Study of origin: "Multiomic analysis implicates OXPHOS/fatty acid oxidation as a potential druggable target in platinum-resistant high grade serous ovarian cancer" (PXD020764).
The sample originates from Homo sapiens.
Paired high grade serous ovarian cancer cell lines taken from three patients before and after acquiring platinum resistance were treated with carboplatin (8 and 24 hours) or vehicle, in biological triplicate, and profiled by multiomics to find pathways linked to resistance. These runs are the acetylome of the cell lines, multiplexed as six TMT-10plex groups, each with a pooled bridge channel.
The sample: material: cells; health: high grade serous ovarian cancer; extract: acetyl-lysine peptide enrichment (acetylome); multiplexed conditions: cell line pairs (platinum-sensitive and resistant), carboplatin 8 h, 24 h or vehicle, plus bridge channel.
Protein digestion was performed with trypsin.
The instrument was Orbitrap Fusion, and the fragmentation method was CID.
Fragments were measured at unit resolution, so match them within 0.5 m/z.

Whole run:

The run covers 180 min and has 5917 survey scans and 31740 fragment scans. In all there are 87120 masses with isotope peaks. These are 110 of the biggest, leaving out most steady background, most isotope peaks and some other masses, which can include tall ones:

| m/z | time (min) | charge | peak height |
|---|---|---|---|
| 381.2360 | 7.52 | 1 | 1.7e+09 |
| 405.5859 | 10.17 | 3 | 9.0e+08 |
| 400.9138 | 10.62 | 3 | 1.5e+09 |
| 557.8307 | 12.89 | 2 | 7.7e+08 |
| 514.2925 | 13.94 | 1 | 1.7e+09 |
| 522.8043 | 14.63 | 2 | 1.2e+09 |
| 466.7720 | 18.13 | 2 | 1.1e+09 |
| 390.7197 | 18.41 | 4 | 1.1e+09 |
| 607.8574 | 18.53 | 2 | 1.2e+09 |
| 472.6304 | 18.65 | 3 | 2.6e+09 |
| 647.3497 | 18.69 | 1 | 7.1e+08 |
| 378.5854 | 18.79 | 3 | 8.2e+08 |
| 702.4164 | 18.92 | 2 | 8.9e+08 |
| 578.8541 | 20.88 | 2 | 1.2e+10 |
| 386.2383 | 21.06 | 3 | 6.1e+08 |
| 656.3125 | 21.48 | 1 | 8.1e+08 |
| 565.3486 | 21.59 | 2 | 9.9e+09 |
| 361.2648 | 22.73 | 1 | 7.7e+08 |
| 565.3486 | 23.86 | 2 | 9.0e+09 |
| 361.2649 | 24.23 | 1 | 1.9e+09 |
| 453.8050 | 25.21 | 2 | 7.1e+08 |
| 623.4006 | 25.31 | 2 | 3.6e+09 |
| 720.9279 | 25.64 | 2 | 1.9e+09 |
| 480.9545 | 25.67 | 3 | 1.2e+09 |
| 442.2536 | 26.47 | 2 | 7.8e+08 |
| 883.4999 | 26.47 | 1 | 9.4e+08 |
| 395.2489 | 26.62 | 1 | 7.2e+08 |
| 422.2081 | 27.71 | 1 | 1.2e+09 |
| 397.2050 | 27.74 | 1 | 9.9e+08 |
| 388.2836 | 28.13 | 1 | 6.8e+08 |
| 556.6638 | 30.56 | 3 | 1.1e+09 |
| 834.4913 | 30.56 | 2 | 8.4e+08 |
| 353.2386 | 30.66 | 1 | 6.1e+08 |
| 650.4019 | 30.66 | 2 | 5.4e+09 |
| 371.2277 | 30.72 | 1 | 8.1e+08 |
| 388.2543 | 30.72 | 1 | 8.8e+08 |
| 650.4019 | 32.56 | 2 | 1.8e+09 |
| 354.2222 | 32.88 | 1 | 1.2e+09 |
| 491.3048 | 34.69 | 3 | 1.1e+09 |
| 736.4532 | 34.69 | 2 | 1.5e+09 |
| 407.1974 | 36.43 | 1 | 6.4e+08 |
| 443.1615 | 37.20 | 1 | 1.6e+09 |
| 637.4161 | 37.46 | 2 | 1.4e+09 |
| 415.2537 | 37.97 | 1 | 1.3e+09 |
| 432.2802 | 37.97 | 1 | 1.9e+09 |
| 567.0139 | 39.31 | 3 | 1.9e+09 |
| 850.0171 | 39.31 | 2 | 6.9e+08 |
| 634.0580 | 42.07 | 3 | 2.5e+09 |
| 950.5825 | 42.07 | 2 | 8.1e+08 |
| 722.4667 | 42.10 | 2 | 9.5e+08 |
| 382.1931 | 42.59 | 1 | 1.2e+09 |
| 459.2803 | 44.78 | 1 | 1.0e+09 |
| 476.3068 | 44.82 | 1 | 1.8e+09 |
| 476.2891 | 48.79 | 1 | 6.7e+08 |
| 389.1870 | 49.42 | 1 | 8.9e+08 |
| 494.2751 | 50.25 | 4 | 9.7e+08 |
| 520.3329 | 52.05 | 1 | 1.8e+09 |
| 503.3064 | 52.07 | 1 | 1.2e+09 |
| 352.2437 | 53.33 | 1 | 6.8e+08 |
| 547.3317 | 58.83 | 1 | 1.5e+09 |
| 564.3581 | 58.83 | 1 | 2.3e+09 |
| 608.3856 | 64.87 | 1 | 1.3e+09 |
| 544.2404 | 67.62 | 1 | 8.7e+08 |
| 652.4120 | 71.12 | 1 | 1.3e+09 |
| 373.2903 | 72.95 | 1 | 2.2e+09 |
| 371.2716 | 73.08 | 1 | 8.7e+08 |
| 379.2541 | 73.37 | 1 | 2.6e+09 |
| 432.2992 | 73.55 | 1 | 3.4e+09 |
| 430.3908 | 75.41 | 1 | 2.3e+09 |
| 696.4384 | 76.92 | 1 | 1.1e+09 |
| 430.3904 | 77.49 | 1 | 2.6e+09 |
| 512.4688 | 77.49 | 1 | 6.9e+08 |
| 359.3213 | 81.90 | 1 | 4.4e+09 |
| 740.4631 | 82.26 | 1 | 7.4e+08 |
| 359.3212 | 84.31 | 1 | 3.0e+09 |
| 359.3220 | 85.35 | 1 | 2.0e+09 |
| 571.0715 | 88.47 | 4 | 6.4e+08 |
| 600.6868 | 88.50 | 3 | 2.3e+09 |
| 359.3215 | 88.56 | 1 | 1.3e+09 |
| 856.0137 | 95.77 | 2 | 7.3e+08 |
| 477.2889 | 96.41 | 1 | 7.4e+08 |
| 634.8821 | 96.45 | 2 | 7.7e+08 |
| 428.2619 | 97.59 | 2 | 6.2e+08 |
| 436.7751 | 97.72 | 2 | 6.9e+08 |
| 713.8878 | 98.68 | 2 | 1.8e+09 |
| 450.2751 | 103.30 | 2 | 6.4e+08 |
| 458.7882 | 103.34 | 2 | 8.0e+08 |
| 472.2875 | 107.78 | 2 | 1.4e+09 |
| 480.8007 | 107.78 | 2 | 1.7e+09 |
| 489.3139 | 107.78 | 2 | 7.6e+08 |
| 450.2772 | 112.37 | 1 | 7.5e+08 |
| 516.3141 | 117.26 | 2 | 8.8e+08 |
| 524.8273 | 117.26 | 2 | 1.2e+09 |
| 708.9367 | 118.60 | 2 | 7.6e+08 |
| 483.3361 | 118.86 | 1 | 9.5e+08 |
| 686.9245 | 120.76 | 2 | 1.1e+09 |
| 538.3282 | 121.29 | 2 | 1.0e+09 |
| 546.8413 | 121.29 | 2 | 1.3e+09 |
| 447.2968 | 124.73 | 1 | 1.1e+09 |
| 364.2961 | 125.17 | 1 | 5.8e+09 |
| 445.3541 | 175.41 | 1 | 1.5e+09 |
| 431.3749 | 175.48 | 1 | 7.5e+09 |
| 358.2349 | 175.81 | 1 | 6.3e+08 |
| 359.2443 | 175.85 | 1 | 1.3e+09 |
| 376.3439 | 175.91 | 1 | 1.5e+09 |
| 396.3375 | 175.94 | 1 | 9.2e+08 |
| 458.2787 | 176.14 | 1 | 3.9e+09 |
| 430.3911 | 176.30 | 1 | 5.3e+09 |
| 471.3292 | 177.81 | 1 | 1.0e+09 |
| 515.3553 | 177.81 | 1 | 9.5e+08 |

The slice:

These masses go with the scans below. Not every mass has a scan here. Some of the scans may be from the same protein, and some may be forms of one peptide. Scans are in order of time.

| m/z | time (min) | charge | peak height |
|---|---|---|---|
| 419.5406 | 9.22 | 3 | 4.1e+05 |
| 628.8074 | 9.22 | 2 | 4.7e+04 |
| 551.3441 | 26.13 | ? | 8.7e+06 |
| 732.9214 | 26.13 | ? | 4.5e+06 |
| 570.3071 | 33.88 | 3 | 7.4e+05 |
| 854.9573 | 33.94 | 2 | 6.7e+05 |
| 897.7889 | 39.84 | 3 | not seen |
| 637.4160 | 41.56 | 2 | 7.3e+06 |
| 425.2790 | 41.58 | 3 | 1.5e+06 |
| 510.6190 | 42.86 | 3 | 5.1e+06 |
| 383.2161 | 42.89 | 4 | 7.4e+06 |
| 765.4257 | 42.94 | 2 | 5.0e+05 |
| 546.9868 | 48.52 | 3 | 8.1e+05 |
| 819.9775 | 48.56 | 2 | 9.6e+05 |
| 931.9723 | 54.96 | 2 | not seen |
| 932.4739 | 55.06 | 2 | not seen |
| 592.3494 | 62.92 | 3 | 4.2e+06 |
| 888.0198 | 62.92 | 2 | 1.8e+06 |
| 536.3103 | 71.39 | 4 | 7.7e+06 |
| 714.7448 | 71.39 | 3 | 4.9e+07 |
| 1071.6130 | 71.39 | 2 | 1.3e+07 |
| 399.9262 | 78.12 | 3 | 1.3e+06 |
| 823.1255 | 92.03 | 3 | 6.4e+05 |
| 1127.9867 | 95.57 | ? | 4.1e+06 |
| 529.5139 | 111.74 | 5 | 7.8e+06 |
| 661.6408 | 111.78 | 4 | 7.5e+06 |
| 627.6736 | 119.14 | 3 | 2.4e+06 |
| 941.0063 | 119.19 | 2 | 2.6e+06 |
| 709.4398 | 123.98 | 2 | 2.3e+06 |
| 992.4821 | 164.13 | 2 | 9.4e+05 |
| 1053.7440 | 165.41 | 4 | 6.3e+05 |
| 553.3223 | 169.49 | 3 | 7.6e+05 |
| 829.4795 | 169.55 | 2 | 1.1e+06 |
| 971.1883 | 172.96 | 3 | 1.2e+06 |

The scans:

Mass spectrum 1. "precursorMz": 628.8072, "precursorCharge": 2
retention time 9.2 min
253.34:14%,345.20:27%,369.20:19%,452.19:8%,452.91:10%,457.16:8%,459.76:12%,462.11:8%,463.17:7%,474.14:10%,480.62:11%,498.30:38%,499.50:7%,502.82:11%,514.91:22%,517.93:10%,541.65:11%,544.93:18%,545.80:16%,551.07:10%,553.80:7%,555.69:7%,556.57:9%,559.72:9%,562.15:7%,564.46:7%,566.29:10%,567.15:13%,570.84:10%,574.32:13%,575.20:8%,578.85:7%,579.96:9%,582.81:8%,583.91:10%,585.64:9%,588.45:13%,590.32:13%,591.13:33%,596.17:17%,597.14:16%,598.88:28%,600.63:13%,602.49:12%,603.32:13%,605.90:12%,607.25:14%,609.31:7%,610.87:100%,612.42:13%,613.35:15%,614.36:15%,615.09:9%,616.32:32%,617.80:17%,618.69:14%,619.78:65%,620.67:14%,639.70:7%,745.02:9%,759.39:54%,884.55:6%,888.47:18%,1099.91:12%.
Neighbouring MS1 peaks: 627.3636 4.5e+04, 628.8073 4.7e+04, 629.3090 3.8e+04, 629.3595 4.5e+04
Peak identities: 369.20 -> y3 | 498.30 -> y4 | 613.35 -> y5 | 345.20 -> b1 | 474.14 -> b2 | 759.39 -> b4 | 888.47 -> b5 | 616.32 -> a3 | 619.78 -> prec-H2O 2+
Top candidate: (tmt)-DEK(ac)DEHGR - 99%
Protein: Heterogeneous nuclear ribonucleoprotein U-like protein 2 (HNRNPUL2, Q1KMD3)

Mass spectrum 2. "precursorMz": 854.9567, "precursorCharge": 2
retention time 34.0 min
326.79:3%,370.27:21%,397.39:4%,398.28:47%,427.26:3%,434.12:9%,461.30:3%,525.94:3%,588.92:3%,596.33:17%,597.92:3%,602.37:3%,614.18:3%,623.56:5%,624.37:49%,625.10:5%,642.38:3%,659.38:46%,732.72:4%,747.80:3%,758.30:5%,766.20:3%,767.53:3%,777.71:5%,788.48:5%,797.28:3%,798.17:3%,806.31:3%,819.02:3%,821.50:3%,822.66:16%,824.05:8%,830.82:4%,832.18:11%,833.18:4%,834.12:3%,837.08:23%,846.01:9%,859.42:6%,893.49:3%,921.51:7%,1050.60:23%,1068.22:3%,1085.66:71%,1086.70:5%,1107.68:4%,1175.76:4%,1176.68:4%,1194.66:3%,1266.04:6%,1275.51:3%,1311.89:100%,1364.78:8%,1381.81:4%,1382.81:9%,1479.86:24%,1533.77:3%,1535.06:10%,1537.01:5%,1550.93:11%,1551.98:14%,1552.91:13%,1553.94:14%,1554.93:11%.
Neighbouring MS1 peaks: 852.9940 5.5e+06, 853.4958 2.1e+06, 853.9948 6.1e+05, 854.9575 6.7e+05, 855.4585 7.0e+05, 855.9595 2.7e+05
Peak identities: 602.37 -> y5 | 659.38 -> y6 | 788.48 -> y7 | 859.42 -> y8 | 1085.66 -> y10 | 1311.89 -> y12 | 1382.81 -> y13 | 398.28 -> b2 | 624.37 -> b4 | 921.51 -> b7 | 1050.60 -> b8 | 1107.68 -> b9 | 1194.66 -> b10 | 1364.78 -> b12 | 1535.06 -> b13 | 427.26 -> y3-NH3 | 642.38 -> y6-NH3 | 1176.68 -> b10-H2O | 370.27 -> a2 | 596.33 -> a4 | 822.66 -> a6 | 893.49 -> a7 | 846.01 -> prec-H2O 2+ | 1086.70 -> y10 isotope
Top candidate: (tmt)-PAPEPEAEGSAVK(ac)R - 99%
Protein: Myocyte-specific enhancer factor 2D (MEF2D, Q14814)

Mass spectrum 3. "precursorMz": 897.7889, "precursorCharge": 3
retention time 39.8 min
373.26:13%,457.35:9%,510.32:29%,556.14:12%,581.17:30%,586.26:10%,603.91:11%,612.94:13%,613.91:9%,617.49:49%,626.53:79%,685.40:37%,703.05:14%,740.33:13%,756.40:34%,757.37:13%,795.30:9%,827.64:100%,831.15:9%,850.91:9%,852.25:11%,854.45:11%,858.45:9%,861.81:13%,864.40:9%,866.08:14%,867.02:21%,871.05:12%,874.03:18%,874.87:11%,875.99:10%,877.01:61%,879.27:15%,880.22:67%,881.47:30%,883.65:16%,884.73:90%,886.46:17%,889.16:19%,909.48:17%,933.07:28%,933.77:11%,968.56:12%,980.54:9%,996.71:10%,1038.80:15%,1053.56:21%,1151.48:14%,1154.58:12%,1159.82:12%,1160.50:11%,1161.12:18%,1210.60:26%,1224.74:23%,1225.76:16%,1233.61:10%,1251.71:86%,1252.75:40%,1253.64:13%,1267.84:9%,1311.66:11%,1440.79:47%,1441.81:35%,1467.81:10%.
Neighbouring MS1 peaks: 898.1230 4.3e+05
Peak identities: 373.26 -> y3 | 510.32 -> y4 | 581.17 -> y5 | 795.30 -> y7 | 909.48 -> y9 | 996.71 -> y10 | 1053.56 -> y11 | 1154.58 -> y12 | 1251.71 -> y13 | 626.53 -> y13 2+ | 1467.81 -> y15 | 933.07 -> y20 2+ | 968.56 -> y21 2+ | 457.35 -> b2 | 685.40 -> b4 | 756.40 -> b5 | 884.73 -> b7 | 1038.80 -> b9 | 1224.74 -> b11 | 612.94 -> b11 2+ | 1311.66 -> b12 | 1440.79 -> b13 | 1160.50 -> b23 2+ | 1210.60 -> b24 2+ | 617.49 -> y13-H2O 2+ | 827.64 -> y17 2+ or b6 | 757.37 -> b5 isotope | 1225.76 -> b11 isotope | 1252.75 -> y13 isotope | 1441.81 -> b13 isotope
Top candidate: (tmt)-GK(ac)VEAAGPGGESEPTGSGGTLAHTPR - 99%
Protein: Histone-lysine N-methyltransferase 2B (KMT2B, Q9UMN6)

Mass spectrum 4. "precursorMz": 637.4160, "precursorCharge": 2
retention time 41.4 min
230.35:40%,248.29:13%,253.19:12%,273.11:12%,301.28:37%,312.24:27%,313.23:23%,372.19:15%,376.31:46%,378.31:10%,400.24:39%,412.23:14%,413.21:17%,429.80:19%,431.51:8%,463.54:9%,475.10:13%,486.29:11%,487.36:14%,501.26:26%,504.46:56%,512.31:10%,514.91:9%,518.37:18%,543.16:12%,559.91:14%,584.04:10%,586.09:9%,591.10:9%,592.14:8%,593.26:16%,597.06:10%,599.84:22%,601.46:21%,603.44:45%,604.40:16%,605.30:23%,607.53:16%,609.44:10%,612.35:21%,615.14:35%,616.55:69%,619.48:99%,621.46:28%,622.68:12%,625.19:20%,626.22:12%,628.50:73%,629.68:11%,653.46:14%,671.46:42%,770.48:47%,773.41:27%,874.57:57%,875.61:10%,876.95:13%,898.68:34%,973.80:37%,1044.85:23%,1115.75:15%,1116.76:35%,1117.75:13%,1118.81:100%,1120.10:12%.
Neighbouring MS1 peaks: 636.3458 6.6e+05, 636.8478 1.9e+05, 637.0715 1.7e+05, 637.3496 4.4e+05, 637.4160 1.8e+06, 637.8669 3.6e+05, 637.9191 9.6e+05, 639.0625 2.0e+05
Peak identities: 376.31 -> y1 | 504.46 -> y2 | 603.44 -> y3 | 773.41 -> y4 | 874.57 -> y5 | 973.80 -> y6 | 301.28 -> b1 | 400.24 -> b2 | 501.26 -> b3 | 671.46 -> b4 | 770.48 -> b5 | 898.68 -> b6 | 486.29 -> y2-H2O | 653.46 -> b4-H2O | 273.11 -> a1 | 372.19 -> a2 | 487.36 -> y2-NH3 or y6 2+ | 628.50 -> prec-H2O 2+ | 604.40 -> y3 isotope | 875.61 -> y5 isotope
Top candidate: (tmt)-AVTK(ac)VQK(tmt) - 90%
Protein: Histone H2B type 2-F (H2BC18, Q5QNW6)

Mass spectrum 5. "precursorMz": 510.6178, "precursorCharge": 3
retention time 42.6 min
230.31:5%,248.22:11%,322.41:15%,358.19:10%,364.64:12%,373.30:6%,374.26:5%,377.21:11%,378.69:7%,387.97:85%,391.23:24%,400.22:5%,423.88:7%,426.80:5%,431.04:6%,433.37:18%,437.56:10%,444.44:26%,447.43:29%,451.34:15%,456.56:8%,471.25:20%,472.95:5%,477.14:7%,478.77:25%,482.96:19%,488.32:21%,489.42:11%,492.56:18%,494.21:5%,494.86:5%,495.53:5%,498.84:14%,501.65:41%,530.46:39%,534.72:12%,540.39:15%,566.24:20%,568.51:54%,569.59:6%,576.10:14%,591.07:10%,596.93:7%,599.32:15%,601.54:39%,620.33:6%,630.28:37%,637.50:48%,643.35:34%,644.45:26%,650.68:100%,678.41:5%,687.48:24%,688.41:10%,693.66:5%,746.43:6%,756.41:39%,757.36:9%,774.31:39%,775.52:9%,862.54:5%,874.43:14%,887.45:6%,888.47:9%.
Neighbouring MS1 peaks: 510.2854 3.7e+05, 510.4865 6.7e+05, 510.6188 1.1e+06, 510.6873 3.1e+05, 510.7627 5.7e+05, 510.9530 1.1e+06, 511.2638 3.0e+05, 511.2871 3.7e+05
Peak identities: 451.34 -> y3 | 566.24 -> y4 | 637.50 -> y5 | 774.31 -> y6 | 387.97 -> y6 2+ | 887.45 -> y7 | 444.44 -> y7 2+ | 530.46 -> b2 | 643.35 -> b3 | 756.41 -> b4 | 447.43 -> b5 2+ | 482.96 -> b6 2+ | 540.39 -> b7 2+ | 596.93 -> b8 2+ | 678.41 -> b9 2+ | 620.33 -> y5-NH3 | 322.41 -> b3 2+ or b6 3+ | 757.36 -> b4 isotope
Top candidate: (tmt)-YHIIHADIYR - 99%
Protein: Methionine--tRNA ligase, cytoplasmic (MARS1, P56192)

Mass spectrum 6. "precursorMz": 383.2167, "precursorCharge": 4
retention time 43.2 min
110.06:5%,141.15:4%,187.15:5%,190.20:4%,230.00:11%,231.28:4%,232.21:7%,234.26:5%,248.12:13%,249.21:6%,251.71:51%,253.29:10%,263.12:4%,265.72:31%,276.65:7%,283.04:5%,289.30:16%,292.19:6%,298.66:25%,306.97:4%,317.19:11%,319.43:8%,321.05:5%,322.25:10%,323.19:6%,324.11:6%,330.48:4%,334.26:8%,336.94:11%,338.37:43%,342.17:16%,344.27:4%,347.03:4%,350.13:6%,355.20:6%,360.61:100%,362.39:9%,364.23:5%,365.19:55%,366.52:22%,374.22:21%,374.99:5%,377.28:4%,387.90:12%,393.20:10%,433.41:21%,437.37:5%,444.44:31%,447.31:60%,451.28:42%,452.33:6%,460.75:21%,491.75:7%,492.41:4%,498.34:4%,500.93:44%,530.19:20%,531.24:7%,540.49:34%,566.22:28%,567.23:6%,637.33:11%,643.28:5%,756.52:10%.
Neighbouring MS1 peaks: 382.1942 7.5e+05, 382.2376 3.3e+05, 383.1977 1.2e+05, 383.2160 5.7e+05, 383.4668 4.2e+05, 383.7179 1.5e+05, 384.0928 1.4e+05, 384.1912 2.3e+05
The same neutral mass as scan 5, at another charge. Recurring here: that scan's b4, b5 2+, b7 2+, y3, y4, y5, y6 2+ and y7 2+.
Peak identities: 338.37 -> y2 | 451.28 -> y3 | 566.22 -> y4 | 637.33 -> y5 | 319.43 -> y5 2+ | 387.90 -> y6 2+ | 444.44 -> y7 2+ | 500.93 -> y8 2+ | 393.20 -> b1 | 530.19 -> b2 | 265.72 -> b2 2+ | 643.28 -> b3 | 756.52 -> b4 | 447.31 -> b5 2+ | 298.66 -> b5 3+ | 540.49 -> b7 2+ | 360.61 -> b7 3+ | 365.19 -> a1 | 322.25 -> b3 2+ or b6 3+ | 110.06 -> H immonium | 452.33 -> y3 isotope | 531.24 -> b2 isotope | 567.23 -> y4 isotope
Top candidate: (tmt)-YHIIHADIYR - 99%
Protein: Methionine--tRNA ligase, cytoplasmic (MARS1, P56192)

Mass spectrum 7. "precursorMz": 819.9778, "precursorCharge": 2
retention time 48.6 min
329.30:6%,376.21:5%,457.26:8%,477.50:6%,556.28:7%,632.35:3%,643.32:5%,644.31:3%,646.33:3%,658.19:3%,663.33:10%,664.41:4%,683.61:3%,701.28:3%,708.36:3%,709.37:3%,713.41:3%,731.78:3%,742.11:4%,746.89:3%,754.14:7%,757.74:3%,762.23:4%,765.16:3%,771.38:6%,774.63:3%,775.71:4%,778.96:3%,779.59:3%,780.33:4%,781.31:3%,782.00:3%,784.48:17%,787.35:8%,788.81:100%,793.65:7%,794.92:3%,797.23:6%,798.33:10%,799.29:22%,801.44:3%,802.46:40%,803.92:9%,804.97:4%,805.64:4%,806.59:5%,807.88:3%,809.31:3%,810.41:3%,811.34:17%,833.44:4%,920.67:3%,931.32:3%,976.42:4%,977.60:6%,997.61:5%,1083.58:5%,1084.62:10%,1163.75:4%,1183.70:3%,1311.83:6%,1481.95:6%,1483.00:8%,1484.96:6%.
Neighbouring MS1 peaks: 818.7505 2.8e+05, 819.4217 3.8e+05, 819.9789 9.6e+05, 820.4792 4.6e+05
Peak identities: 376.21 -> y1 | 663.33 -> y4 | 833.44 -> y5 | 1083.58 -> y7 | 329.30 -> b1 | 457.26 -> b2 | 556.28 -> b3 | 643.32 -> b4 | 976.42 -> b6 | 646.33 -> y4-NH3 | 644.31 -> b4 isotope | 664.41 -> y4 isotope
Top candidate: (tmt)-VQVSYK(ac)GETK(tmt) - 99%
Protein: Heat shock 70 kDa protein 1A (HSPA1A, P0DMV8)

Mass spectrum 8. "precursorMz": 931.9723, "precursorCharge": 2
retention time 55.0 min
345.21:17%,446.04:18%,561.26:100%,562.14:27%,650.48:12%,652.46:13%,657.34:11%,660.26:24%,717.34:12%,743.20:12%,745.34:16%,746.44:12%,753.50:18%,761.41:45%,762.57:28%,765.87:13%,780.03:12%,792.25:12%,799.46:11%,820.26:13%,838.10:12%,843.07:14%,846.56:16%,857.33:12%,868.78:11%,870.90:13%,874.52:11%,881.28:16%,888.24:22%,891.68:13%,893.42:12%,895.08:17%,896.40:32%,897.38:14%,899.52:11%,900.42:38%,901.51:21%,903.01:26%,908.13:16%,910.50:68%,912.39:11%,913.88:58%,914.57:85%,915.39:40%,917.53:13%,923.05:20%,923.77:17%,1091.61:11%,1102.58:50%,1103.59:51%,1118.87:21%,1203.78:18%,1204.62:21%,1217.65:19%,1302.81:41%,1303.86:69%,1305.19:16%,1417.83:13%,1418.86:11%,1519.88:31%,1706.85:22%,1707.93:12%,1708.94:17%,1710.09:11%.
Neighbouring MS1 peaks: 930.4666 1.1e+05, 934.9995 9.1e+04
Peak identities: 345.21 -> y2 | 745.34 -> y6 | 874.52 -> y7 | 1102.58 -> y9 | 1203.78 -> y10 | 1302.81 -> y11 | 1417.83 -> y12 | 446.04 -> b2 | 561.26 -> b3 | 660.26 -> b4 | 761.41 -> b5 | 1217.65 -> b9 | 743.20 -> b5-H2O | 923.05 -> prec-H2O 2+ | 562.14 -> b3 isotope | 762.57 -> b5 isotope | 1418.86 -> y12 isotope
Top candidate: (tmt)-SEDVTPMEVTAEK(ac)R - 99%
Protein: Nuclear factor of activated T-cells 5 (NFAT5, O94916)

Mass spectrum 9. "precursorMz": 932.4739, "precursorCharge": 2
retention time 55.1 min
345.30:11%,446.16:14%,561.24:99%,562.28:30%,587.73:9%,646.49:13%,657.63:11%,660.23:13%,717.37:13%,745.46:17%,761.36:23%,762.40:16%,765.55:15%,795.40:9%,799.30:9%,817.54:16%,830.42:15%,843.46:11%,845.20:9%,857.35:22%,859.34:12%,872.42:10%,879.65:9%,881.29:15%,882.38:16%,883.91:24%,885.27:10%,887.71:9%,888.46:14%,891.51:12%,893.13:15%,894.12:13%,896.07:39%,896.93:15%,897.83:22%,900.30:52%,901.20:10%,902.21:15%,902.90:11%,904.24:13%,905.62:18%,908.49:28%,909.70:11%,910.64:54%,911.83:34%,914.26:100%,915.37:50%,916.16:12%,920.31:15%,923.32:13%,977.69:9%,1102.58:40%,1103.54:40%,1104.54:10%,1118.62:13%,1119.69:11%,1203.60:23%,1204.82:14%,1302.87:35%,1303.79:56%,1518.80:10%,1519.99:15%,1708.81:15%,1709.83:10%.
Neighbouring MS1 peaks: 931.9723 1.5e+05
Peak identities: 345.30 -> y2 | 646.49 -> y5 | 745.46 -> y6 | 1102.58 -> y9 | 1203.60 -> y10 | 1302.87 -> y11 | 446.16 -> b2 | 561.24 -> b3 | 660.23 -> b4 | 761.36 -> b5 | 1118.62 -> b8 | 1518.80 -> b12 | 830.42 -> a6 | 562.28 -> b3 isotope | 1119.69 -> b8 isotope
Top candidate: (tmt)-SEDVTPMEVTAEK(ac)R picked at isotope +1 - 99%
Protein: Nuclear factor of activated T-cells 5 (NFAT5, O94916)

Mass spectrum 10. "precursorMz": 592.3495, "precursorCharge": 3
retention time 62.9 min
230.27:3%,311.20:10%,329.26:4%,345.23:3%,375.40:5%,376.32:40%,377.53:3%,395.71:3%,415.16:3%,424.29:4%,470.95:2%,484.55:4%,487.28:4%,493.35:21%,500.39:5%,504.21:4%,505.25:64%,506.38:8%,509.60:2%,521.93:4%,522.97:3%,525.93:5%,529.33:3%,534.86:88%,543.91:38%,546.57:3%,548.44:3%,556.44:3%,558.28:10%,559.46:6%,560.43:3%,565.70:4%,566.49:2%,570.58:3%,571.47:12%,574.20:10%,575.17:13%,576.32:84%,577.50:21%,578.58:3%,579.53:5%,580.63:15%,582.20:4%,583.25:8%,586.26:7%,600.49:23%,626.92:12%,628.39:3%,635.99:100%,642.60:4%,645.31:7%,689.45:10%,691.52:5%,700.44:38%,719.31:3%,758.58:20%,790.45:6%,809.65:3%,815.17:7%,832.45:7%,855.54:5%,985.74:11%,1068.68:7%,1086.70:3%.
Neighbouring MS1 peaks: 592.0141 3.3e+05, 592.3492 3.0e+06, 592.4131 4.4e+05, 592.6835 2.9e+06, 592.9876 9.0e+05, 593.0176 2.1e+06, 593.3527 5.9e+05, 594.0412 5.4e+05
Peak identities: 376.32 -> y1 | 505.25 -> y2 | 576.32 -> y3 | 689.45 -> y4 | 345.23 -> y4 2+ | 790.45 -> y5 | 395.71 -> y5 2+ | 645.31 -> b5 | 758.58 -> b6 | 985.74 -> b8 | 493.35 -> b8 2+ | 1086.70 -> b9 | 543.91 -> b9 2+ | 600.49 -> b10 2+ | 635.99 -> b11 2+ | 700.44 -> b12 2+ | 487.28 -> y2-H2O | 558.28 -> y3-H2O | 534.86 -> b9-H2O 2+ | 626.92 -> b11-H2O 2+ | 506.38 -> y2 isotope | 577.50 -> y3 isotope
Top candidate: (tmt)-AGGTEIGK(ac)TLAEK(tmt) - 99%
Protein: Zinc finger Ran-binding domain-containing protein 2 (ZRANB2, O95218)

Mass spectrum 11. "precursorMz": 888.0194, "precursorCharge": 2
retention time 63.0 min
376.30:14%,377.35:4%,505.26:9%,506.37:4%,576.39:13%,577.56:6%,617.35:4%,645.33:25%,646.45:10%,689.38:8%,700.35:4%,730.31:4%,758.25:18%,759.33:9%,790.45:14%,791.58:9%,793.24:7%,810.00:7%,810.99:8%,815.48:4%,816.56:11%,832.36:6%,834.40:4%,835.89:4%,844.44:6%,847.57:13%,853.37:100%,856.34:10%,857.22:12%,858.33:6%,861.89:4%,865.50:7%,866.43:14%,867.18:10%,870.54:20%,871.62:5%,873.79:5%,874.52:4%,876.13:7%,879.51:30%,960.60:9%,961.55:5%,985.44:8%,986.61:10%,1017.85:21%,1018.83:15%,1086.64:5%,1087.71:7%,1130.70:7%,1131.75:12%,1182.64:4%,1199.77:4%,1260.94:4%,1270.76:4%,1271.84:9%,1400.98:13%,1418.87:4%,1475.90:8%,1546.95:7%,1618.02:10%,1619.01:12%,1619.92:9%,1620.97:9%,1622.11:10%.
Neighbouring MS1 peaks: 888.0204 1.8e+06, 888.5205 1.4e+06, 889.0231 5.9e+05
Same neutral mass as scan 10, at another charge and at about the same time. The peaks in common include scan 10's b5, b8, b9, y1, y2, y3, y4 and y5.
Peak identities: 376.30 -> y1 | 505.26 -> y2 | 576.39 -> y3 | 689.38 -> y4 | 790.45 -> y5 | 960.60 -> y6 | 1130.70 -> y8 | 645.33 -> b5 | 815.48 -> b7 | 985.44 -> b8 | 1086.64 -> b9 | 1199.77 -> b10 | 1270.76 -> b11 | 1182.64 -> b10-NH3 | 617.35 -> a5 | 377.35 -> y1 isotope | 506.37 -> y2 isotope | 577.56 -> y3 isotope | 646.45 -> b5 isotope | 791.58 -> y5 isotope | 961.55 -> y6 isotope
Top candidate: (tmt)-AGGTEIGK(ac)TLAEK(tmt) - 99%
Protein: Zinc finger Ran-binding domain-containing protein 2 (ZRANB2, O95218)

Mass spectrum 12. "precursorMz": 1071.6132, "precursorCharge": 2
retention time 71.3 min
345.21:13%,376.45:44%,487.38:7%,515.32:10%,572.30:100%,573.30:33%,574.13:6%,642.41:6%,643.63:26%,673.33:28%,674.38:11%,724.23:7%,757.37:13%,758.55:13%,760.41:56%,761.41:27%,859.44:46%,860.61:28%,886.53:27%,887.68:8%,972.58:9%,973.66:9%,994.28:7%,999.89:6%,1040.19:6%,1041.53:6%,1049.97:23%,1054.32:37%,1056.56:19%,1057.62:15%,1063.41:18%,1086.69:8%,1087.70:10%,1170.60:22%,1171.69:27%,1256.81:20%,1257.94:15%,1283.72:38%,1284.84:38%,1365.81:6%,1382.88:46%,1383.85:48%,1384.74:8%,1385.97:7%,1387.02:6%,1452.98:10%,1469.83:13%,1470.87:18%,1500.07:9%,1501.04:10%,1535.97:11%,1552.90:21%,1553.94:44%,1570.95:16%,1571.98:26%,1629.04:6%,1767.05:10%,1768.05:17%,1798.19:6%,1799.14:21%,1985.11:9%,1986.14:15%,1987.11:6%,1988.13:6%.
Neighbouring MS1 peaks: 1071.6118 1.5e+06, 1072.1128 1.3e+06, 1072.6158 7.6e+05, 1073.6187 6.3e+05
Peak identities: 376.45 -> y1 | 572.30 -> y3 | 673.33 -> y4 | 760.41 -> y5 | 859.44 -> y6 | 972.58 -> y7 | 1086.69 -> y8 | 1256.81 -> y9 | 1500.07 -> y11 | 1798.19 -> y14 | 345.21 -> b1 | 515.32 -> b3 | 643.63 -> b4 | 757.37 -> b5 | 886.53 -> b6 | 1056.56 -> b7 | 1170.60 -> b8 | 1283.72 -> b9 | 642.41 -> b9 2+ | 1382.88 -> b10 | 1469.83 -> b11 | 1570.95 -> b12 | 1767.05 -> b14 | 1365.81 -> b10-NH3 | 1552.90 -> b12-H2O | 487.38 -> a3 | 573.30 -> y3 isotope | 674.38 -> y4 isotope | 761.41 -> y5 isotope | 860.61 -> y6 isotope | 887.68 -> b6 isotope | 1057.62 -> b7 isotope | 1257.94 -> y9 isotope | 1284.84 -> b9 isotope | 1383.85 -> b10 isotope | 1501.04 -> y11 isotope
Top candidate: (tmt)-DGLQNEK(ac)NIVSTPVK(tmt) - 99%
Protein: Hydroxymethylglutaryl-CoA lyase, mitochondrial (HMGCL, P35914)

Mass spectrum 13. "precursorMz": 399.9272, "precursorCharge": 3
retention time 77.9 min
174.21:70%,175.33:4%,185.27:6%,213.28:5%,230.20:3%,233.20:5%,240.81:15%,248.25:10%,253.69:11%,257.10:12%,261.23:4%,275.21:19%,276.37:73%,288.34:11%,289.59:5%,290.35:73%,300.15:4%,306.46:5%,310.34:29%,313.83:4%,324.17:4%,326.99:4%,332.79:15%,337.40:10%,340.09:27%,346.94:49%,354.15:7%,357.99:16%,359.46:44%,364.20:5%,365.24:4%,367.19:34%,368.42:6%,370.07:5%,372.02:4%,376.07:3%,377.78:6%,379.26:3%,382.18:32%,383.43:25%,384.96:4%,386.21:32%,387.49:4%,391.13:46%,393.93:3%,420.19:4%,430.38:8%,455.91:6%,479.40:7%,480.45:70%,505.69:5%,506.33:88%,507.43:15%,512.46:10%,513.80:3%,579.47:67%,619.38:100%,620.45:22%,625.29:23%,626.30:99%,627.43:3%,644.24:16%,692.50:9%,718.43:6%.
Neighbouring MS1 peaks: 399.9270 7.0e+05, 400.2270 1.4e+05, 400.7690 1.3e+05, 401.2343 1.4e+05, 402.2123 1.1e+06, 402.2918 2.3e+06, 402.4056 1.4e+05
Peak identities: 288.34 -> y2 | 359.46 -> y3 | 506.33 -> y4 | 253.69 -> y4 2+ | 619.38 -> y5 | 310.34 -> y5 2+ | 718.43 -> y6 | 367.19 -> b1 | 480.45 -> b2 | 240.81 -> b2 2+ | 579.47 -> b3 | 290.35 -> b3 2+ | 692.50 -> b4 | 346.94 -> b4 2+ | 455.91 -> b6 2+ | 512.46 -> b7 2+ | 507.43 -> y4 isotope | 620.45 -> y5 isotope
Top candidate: (tmt)-HIVIFALR - 99%
Protein: Histone-lysine N-methyltransferase 2B (KMT2B, Q9UMN6)

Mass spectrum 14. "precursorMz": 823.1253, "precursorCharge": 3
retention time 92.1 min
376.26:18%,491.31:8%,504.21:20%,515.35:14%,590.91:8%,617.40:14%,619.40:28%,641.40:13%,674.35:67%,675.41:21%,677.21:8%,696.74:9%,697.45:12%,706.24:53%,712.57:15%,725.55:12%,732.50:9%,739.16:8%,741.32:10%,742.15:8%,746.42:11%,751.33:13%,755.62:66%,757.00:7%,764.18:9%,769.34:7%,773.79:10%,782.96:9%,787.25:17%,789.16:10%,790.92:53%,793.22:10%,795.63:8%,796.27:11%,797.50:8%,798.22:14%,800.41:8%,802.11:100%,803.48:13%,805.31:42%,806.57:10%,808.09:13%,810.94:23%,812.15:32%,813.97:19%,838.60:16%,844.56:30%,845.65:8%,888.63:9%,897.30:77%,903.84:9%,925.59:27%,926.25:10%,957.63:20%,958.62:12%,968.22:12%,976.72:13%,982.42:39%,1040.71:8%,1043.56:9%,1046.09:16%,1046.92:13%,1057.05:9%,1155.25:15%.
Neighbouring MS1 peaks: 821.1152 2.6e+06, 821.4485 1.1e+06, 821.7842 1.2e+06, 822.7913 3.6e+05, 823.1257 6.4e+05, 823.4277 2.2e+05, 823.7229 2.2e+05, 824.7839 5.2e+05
Peak identities: 376.26 -> y1 | 504.21 -> y2 | 617.40 -> y3 | 674.35 -> y4 | 844.56 -> y5 | 957.63 -> y6 | 712.57 -> y10 2+ | 976.72 -> y15 2+ | 515.35 -> b2 | 1043.56 -> b7 | 590.91 -> b8 2+ | 641.40 -> b9 2+ | 706.24 -> b10 2+ | 755.62 -> b11 2+ | 812.15 -> b12 2+ | 897.30 -> b13 2+ | 925.59 -> b14 2+ | 982.42 -> b15 2+ | 1046.09 -> b16 2+ | 746.42 -> b11-H2O 2+ | 675.41 -> y4 isotope | 845.65 -> y5 isotope | 958.62 -> y6 isotope
Top candidate: (tmt)-WVPQMGDHTEVLK(ac)GIQK(tmt) picked at isotope +1 - 99%
Protein: Hydroxymethylglutaryl-CoA lyase, mitochondrial (HMGCL, P35914)

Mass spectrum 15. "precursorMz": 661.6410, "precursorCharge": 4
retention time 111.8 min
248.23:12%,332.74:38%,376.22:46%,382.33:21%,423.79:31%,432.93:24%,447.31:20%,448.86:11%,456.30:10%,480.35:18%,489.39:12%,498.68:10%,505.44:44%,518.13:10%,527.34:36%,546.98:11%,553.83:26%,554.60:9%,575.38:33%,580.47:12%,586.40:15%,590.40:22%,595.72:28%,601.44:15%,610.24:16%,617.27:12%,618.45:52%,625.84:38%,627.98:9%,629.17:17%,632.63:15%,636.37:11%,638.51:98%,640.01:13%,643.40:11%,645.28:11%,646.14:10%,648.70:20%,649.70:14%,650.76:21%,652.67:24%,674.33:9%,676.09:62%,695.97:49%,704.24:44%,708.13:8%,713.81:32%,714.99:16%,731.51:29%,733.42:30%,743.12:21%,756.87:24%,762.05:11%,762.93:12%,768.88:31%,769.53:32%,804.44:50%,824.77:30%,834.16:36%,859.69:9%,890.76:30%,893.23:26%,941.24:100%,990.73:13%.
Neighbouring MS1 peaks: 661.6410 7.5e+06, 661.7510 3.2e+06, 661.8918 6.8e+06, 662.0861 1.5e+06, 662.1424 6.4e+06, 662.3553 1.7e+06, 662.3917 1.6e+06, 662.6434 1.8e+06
Peak identities: 376.22 -> y1 | 505.44 -> y2 | 618.45 -> y3 | 731.51 -> y4 | 859.69 -> y5 | 580.47 -> y7 2+ | 769.53 -> y10 2+ | 834.16 -> y11 2+ | 890.76 -> y12 2+ | 941.24 -> y13 2+ | 627.98 -> y13 3+ | 990.73 -> y14 2+ | 456.30 -> b2 | 527.34 -> b3 | 332.74 -> b4 2+ | 382.33 -> b5 2+ | 432.93 -> b6 2+ | 489.39 -> b7 2+ | 553.83 -> b8 2+ | 674.33 -> b10 2+ | 743.12 -> b11 2+ | 824.77 -> b12 2+ | 893.23 -> b13 2+ | 638.51 -> b14 3+ | 676.09 -> b15 3+ | 713.81 -> b16 3+ | 601.44 -> y3-NH3 or b9-H2O 2+
Top candidate: (tmt)-LLAHVTLELQHYHQLLEK(tmt) - 99%
Protein: Methionine--tRNA ligase, cytoplasmic (MARS1, P56192)

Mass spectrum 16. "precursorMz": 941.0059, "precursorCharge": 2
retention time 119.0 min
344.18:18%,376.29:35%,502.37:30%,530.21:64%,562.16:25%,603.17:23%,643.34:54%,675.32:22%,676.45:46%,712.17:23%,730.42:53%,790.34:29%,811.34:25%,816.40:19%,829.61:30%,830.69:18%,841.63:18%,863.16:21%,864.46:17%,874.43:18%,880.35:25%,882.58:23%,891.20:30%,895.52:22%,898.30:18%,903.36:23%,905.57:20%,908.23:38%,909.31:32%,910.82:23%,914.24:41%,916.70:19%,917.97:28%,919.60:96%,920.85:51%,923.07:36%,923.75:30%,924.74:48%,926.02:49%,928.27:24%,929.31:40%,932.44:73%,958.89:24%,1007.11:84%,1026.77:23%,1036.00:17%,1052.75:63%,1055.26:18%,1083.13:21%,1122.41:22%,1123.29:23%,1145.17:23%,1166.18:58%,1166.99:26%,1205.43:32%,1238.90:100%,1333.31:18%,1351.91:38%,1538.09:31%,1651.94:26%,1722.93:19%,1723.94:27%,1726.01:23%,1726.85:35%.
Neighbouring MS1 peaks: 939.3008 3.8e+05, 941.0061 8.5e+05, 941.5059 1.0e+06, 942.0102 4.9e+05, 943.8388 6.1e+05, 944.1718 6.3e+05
Peak identities: 376.29 -> y1 | 562.16 -> y2 | 676.45 -> y3 | 790.34 -> y4 | 1052.75 -> y6 | 1238.90 -> y8 | 1351.91 -> y9 | 1538.09 -> y10 | 344.18 -> b1 | 530.21 -> b2 | 643.34 -> b3 | 730.42 -> b4 | 829.61 -> b5 | 1205.43 -> b8 | 502.37 -> a2 | 932.44 -> prec-H2O 2+ | 830.69 -> b5 isotope
Top candidate: (tmt)-NWLSVDFNNWK(tmt) - 99%
Protein: Prostaglandin E synthase 3 (PTGES3, Q15185)

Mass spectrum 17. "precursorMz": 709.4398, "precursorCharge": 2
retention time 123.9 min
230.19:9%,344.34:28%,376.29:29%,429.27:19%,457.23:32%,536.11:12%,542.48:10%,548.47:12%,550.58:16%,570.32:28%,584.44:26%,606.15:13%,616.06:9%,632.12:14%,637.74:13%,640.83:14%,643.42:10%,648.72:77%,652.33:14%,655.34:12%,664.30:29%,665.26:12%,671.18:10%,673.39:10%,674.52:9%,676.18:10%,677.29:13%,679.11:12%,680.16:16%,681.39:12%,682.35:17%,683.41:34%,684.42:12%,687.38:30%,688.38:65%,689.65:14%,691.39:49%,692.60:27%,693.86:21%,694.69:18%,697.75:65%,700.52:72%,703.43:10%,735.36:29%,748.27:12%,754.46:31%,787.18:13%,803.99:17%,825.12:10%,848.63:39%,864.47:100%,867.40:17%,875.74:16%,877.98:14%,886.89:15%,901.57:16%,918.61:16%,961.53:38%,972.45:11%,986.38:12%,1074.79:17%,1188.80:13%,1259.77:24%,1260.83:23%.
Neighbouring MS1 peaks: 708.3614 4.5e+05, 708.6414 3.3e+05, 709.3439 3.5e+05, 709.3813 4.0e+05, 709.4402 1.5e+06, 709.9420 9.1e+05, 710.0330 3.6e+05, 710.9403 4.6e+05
Peak identities: 664.30 -> y6 | 735.36 -> y7 | 848.63 -> y8 | 961.53 -> y9 | 457.23 -> b2 | 570.32 -> b3 | 683.41 -> b4 | 754.46 -> b5 | 901.57 -> b6 | 972.45 -> b7 | 429.27 -> a2 | 655.34 -> a4 | 700.52 -> prec-H2O 2+ | 665.26 -> y6 isotope | 684.42 -> b4 isotope
Top candidate: (tmt)-NIILAFAGTLR - 99%
Protein: Glycogen debranching enzyme (AGL, P35573)

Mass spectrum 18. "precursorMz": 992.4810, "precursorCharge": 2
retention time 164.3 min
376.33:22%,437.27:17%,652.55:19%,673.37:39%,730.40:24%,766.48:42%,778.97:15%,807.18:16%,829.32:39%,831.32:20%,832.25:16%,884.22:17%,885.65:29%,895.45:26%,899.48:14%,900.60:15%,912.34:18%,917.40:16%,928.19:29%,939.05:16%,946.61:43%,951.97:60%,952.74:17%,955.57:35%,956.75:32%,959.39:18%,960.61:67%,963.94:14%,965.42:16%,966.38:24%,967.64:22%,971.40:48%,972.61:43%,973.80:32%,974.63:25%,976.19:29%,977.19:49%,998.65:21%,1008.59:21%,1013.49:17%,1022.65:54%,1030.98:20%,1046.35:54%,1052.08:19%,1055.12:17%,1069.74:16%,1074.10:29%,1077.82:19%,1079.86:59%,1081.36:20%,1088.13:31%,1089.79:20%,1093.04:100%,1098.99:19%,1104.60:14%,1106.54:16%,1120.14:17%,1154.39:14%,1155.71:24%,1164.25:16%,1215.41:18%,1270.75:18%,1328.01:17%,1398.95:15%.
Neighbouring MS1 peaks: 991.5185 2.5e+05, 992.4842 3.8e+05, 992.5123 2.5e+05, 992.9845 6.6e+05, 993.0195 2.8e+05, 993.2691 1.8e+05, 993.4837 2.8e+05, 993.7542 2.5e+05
Peak identities: nothing assigned
Top candidate: not identified

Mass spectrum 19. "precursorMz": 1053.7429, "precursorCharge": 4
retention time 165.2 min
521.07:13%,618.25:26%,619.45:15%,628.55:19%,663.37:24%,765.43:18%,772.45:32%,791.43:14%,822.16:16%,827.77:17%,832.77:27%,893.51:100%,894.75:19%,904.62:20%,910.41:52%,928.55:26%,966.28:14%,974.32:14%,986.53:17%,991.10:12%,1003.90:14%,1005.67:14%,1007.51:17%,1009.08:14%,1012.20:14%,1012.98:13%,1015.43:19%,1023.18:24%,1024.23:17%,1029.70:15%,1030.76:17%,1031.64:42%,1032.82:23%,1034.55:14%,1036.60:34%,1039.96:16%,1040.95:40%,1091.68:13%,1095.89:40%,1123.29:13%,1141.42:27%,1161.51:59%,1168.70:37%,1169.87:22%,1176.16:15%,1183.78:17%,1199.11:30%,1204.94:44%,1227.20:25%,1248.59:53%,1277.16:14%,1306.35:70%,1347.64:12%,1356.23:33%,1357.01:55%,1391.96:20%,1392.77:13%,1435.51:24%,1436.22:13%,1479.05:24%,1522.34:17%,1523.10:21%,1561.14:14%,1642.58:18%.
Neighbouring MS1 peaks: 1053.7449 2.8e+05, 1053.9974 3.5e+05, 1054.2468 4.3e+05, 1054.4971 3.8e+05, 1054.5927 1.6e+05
Peak identities: 663.37 -> y4 | 791.43 -> y5 | 928.55 -> y6 | 1091.68 -> y7 | 772.45 -> y11 2+ | 1031.64 -> y15 2+ | 1095.89 -> y16 2+ | 1161.51 -> y17 2+ | 1204.94 -> y18 2+ | 1248.59 -> y19 2+ | 1306.35 -> y20 2+ | 1357.01 -> y21 2+ | 1523.10 -> y25 2+ | 1199.11 -> y30 3+ | 618.25 -> b3 | 765.43 -> b4 | 893.51 -> b6 | 1168.70 -> b8 | 1561.14 -> b26 2+ | 1141.42 -> b28 3+ | 1227.20 -> b30 3+ | 1169.87 -> b8 isotope
Top candidate: (tmt)-SWDFGAFQSSSATDSSMEEIFQ(deam)HLMAYHQEASK(tmt) - 80%; else (tmt)-SWDFGAFQSSSATDSSMEEIFQHLMAYHQEASK(tmt) picked at isotope +1 - 10%
A deamidated peptide is hard to tell from a heavier isotope of the unmodified one.
Protein: Interferon-induced GTP-binding protein Mx1 (MX1, P20591)

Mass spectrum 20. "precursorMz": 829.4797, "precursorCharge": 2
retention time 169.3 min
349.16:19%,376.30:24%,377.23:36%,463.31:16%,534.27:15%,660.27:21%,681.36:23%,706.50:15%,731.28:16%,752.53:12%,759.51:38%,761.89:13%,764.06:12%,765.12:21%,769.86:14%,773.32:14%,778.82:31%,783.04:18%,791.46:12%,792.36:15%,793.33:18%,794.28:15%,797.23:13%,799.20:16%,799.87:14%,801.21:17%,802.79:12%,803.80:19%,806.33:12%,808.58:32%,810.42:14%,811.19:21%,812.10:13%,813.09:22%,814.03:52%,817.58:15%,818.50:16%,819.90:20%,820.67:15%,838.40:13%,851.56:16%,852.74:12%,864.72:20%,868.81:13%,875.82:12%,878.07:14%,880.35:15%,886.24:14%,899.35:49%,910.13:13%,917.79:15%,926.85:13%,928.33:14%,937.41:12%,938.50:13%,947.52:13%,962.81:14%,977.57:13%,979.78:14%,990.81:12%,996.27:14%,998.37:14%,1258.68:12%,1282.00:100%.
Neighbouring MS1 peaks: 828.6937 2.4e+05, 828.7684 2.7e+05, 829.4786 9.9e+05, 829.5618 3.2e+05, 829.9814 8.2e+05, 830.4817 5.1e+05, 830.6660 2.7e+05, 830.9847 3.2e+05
Peak identities: 376.30 -> y1 | 463.31 -> y2 | 534.27 -> y3 | 681.36 -> y4 | 899.35 -> y6 | 1282.00 -> y9 | 377.23 -> b1 | 660.27 -> b3 | 759.51 -> b4 | 977.57 -> b6 | 810.42 -> y5-H2O | 349.16 -> a1
Top candidate: (tmt)-FPWVAFFASK(tmt) - 99%
Protein: Histone-lysine N-methyltransferase SETDB1 (SETDB1, Q15047)

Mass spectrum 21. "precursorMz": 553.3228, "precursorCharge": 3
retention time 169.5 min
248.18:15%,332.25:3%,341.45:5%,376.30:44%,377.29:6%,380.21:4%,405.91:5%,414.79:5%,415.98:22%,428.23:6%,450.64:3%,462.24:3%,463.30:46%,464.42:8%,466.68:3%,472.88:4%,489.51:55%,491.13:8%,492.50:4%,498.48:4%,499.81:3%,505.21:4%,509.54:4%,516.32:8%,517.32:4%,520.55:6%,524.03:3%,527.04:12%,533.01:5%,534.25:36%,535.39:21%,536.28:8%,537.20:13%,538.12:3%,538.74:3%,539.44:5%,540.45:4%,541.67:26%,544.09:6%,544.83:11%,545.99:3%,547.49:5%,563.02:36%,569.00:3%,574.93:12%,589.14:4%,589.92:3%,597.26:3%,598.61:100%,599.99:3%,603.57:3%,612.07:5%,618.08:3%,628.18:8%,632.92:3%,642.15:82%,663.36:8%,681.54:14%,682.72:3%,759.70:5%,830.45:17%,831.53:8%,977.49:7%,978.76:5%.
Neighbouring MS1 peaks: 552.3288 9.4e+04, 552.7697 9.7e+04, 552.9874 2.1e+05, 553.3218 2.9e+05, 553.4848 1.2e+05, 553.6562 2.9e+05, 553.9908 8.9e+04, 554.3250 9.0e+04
The same neutral mass as scan 20, at another charge and at about the same time. Recurring here: scan 20's b6, y1, y2, y3 and y4.
Peak identities: 376.30 -> y1 | 463.30 -> y2 | 534.25 -> y3 | 681.54 -> y4 | 414.79 -> y5 2+ | 499.81 -> y7 2+ | 830.45 -> b5 | 415.98 -> b5 2+ | 977.49 -> b6 | 489.51 -> b6 2+ | 563.02 -> b7 2+ | 598.61 -> b8 2+ | 642.15 -> b9 2+ | 516.32 -> y3-H2O | 663.36 -> y4-H2O | 464.42 -> y2 isotope | 682.72 -> y4 isotope | 831.53 -> b5 isotope
Top candidate: (tmt)-FPWVAFFASK(tmt) - 99%
Protein: Histone-lysine N-methyltransferase SETDB1 (SETDB1, Q15047)

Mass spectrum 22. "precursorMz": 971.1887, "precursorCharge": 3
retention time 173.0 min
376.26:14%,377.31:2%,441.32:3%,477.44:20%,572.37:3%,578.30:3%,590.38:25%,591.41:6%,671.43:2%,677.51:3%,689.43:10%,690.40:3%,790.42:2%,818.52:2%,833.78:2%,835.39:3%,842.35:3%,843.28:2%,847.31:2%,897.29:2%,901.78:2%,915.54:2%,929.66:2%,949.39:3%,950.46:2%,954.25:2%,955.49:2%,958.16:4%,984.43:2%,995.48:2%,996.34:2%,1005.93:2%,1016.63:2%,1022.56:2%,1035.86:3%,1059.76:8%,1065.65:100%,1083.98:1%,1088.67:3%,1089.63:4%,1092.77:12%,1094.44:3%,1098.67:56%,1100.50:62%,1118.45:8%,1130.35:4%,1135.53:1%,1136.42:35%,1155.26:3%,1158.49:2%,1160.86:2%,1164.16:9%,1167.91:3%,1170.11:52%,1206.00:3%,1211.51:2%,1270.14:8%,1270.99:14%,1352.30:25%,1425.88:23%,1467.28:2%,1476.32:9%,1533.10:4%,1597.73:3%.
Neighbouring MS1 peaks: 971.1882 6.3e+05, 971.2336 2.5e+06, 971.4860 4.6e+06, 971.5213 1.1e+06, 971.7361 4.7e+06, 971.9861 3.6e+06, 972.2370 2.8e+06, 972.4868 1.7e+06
Peak identities: 376.26 -> y1 | 578.30 -> y3 | 677.51 -> y4 | 790.42 -> y5 | 1164.16 -> y21 2+ | 915.54 -> b6 | 1100.50 -> b9 | 1118.45 -> b20 2+ or y8 | 377.31 -> y1 isotope
Top candidate: (tmt)-EIIDTNGAGDAFVGGFLSQLVSDK(tmt) - 90%
Protein: Adenosine kinase (ADK, P55263)

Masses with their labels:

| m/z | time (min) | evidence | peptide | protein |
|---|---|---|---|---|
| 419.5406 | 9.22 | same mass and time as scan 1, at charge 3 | (tmt)-DEK(ac)DEHGR | HNRNPUL2 |
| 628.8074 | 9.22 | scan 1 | (tmt)-DEK(ac)DEHGR | HNRNPUL2 |
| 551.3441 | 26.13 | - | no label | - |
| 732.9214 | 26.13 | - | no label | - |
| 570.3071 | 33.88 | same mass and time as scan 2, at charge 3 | (tmt)-PAPEPEAEGSAVK(ac)R | MEF2D |
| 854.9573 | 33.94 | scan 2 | (tmt)-PAPEPEAEGSAVK(ac)R | MEF2D |
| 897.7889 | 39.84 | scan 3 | (tmt)-GK(ac)VEAAGPGGESEPTGSGGTLAHTPR | KMT2B |
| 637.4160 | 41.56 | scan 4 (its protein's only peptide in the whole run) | (tmt)-AVTK(ac)VQK(tmt) | H2BC18 (rests on one peptide) |
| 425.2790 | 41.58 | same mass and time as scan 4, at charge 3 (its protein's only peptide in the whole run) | (tmt)-AVTK(ac)VQK(tmt) | H2BC18 (rests on one peptide) |
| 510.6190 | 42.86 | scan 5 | (tmt)-YHIIHADIYR | MARS1 |
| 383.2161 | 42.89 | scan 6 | (tmt)-YHIIHADIYR | MARS1 |
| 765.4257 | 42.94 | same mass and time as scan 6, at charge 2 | (tmt)-YHIIHADIYR | MARS1 |
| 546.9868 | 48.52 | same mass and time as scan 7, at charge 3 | (tmt)-VQVSYK(ac)GETK(tmt) | HSPA1A |
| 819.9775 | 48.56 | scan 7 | (tmt)-VQVSYK(ac)GETK(tmt) | HSPA1A |
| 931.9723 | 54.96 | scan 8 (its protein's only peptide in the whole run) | (tmt)-SEDVTPMEVTAEK(ac)R | NFAT5 (rests on one peptide) |
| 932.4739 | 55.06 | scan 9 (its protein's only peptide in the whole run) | (tmt)-SEDVTPMEVTAEK(ac)R picked at isotope +1 | NFAT5 (rests on one peptide) |
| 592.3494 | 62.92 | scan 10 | (tmt)-AGGTEIGK(ac)TLAEK(tmt) | ZRANB2 |
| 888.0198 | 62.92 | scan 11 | (tmt)-AGGTEIGK(ac)TLAEK(tmt) | ZRANB2 |
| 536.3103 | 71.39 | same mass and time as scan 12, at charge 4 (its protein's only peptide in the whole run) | (tmt)-DGLQNEK(ac)NIVSTPVK(tmt) | HMGCL (rests on one peptide) |
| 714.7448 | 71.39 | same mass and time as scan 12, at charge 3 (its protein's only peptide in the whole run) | (tmt)-DGLQNEK(ac)NIVSTPVK(tmt) | HMGCL (rests on one peptide) |
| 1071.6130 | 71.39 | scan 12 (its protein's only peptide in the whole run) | (tmt)-DGLQNEK(ac)NIVSTPVK(tmt) | HMGCL (rests on one peptide) |
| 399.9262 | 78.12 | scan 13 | (tmt)-HIVIFALR | KMT2B |
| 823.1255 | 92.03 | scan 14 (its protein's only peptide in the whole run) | (tmt)-WVPQMGDHTEVLK(ac)GIQK(tmt) picked at isotope +1 | HMGCL (rests on one peptide) |
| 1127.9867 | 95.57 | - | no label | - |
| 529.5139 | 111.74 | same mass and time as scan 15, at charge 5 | (tmt)-LLAHVTLELQHYHQLLEK(tmt) | MARS1 |
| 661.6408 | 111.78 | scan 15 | (tmt)-LLAHVTLELQHYHQLLEK(tmt) | MARS1 |
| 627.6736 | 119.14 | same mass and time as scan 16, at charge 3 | (tmt)-NWLSVDFNNWK(tmt) | PTGES3 |
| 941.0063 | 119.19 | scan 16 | (tmt)-NWLSVDFNNWK(tmt) | PTGES3 |
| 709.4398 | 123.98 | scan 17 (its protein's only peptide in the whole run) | (tmt)-NIILAFAGTLR | AGL (rests on one peptide) |
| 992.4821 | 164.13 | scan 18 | no label | - |
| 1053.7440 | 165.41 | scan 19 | (tmt)-SWDFGAFQSSSATDSSMEEIFQ(deam)HLMAYHQEASK(tmt) (uncertain) | MX1 |
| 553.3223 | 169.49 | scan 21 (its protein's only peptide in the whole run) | (tmt)-FPWVAFFASK(tmt) | SETDB1 (rests on one peptide) |
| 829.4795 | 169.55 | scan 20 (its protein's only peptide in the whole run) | (tmt)-FPWVAFFASK(tmt) | SETDB1 (rests on one peptide) |
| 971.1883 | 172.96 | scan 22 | (tmt)-EIIDTNGAGDAFVGGFLSQLVSDK(tmt) | ADK |

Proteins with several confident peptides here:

- Scans 3 and 13: 2 peptides of Histone-lysine N-methyltransferase 2B (KMT2B, Q9UMN6). These scans cover residues 925-950 and 2671-2678 of its 2715 residues.
- Scans 5, 6 and 15: 2 peptides of Methionine--tRNA ligase, cytoplasmic (MARS1, P56192). These scans cover residues 336-345 and 681-698 of its 900 residues.
- Scans 12 and 14: 2 peptides of Hydroxymethylglutaryl-CoA lyase, mitochondrial (HMGCL, P35914). These scans cover residues 42-56 and 81-97 of its 325 residues.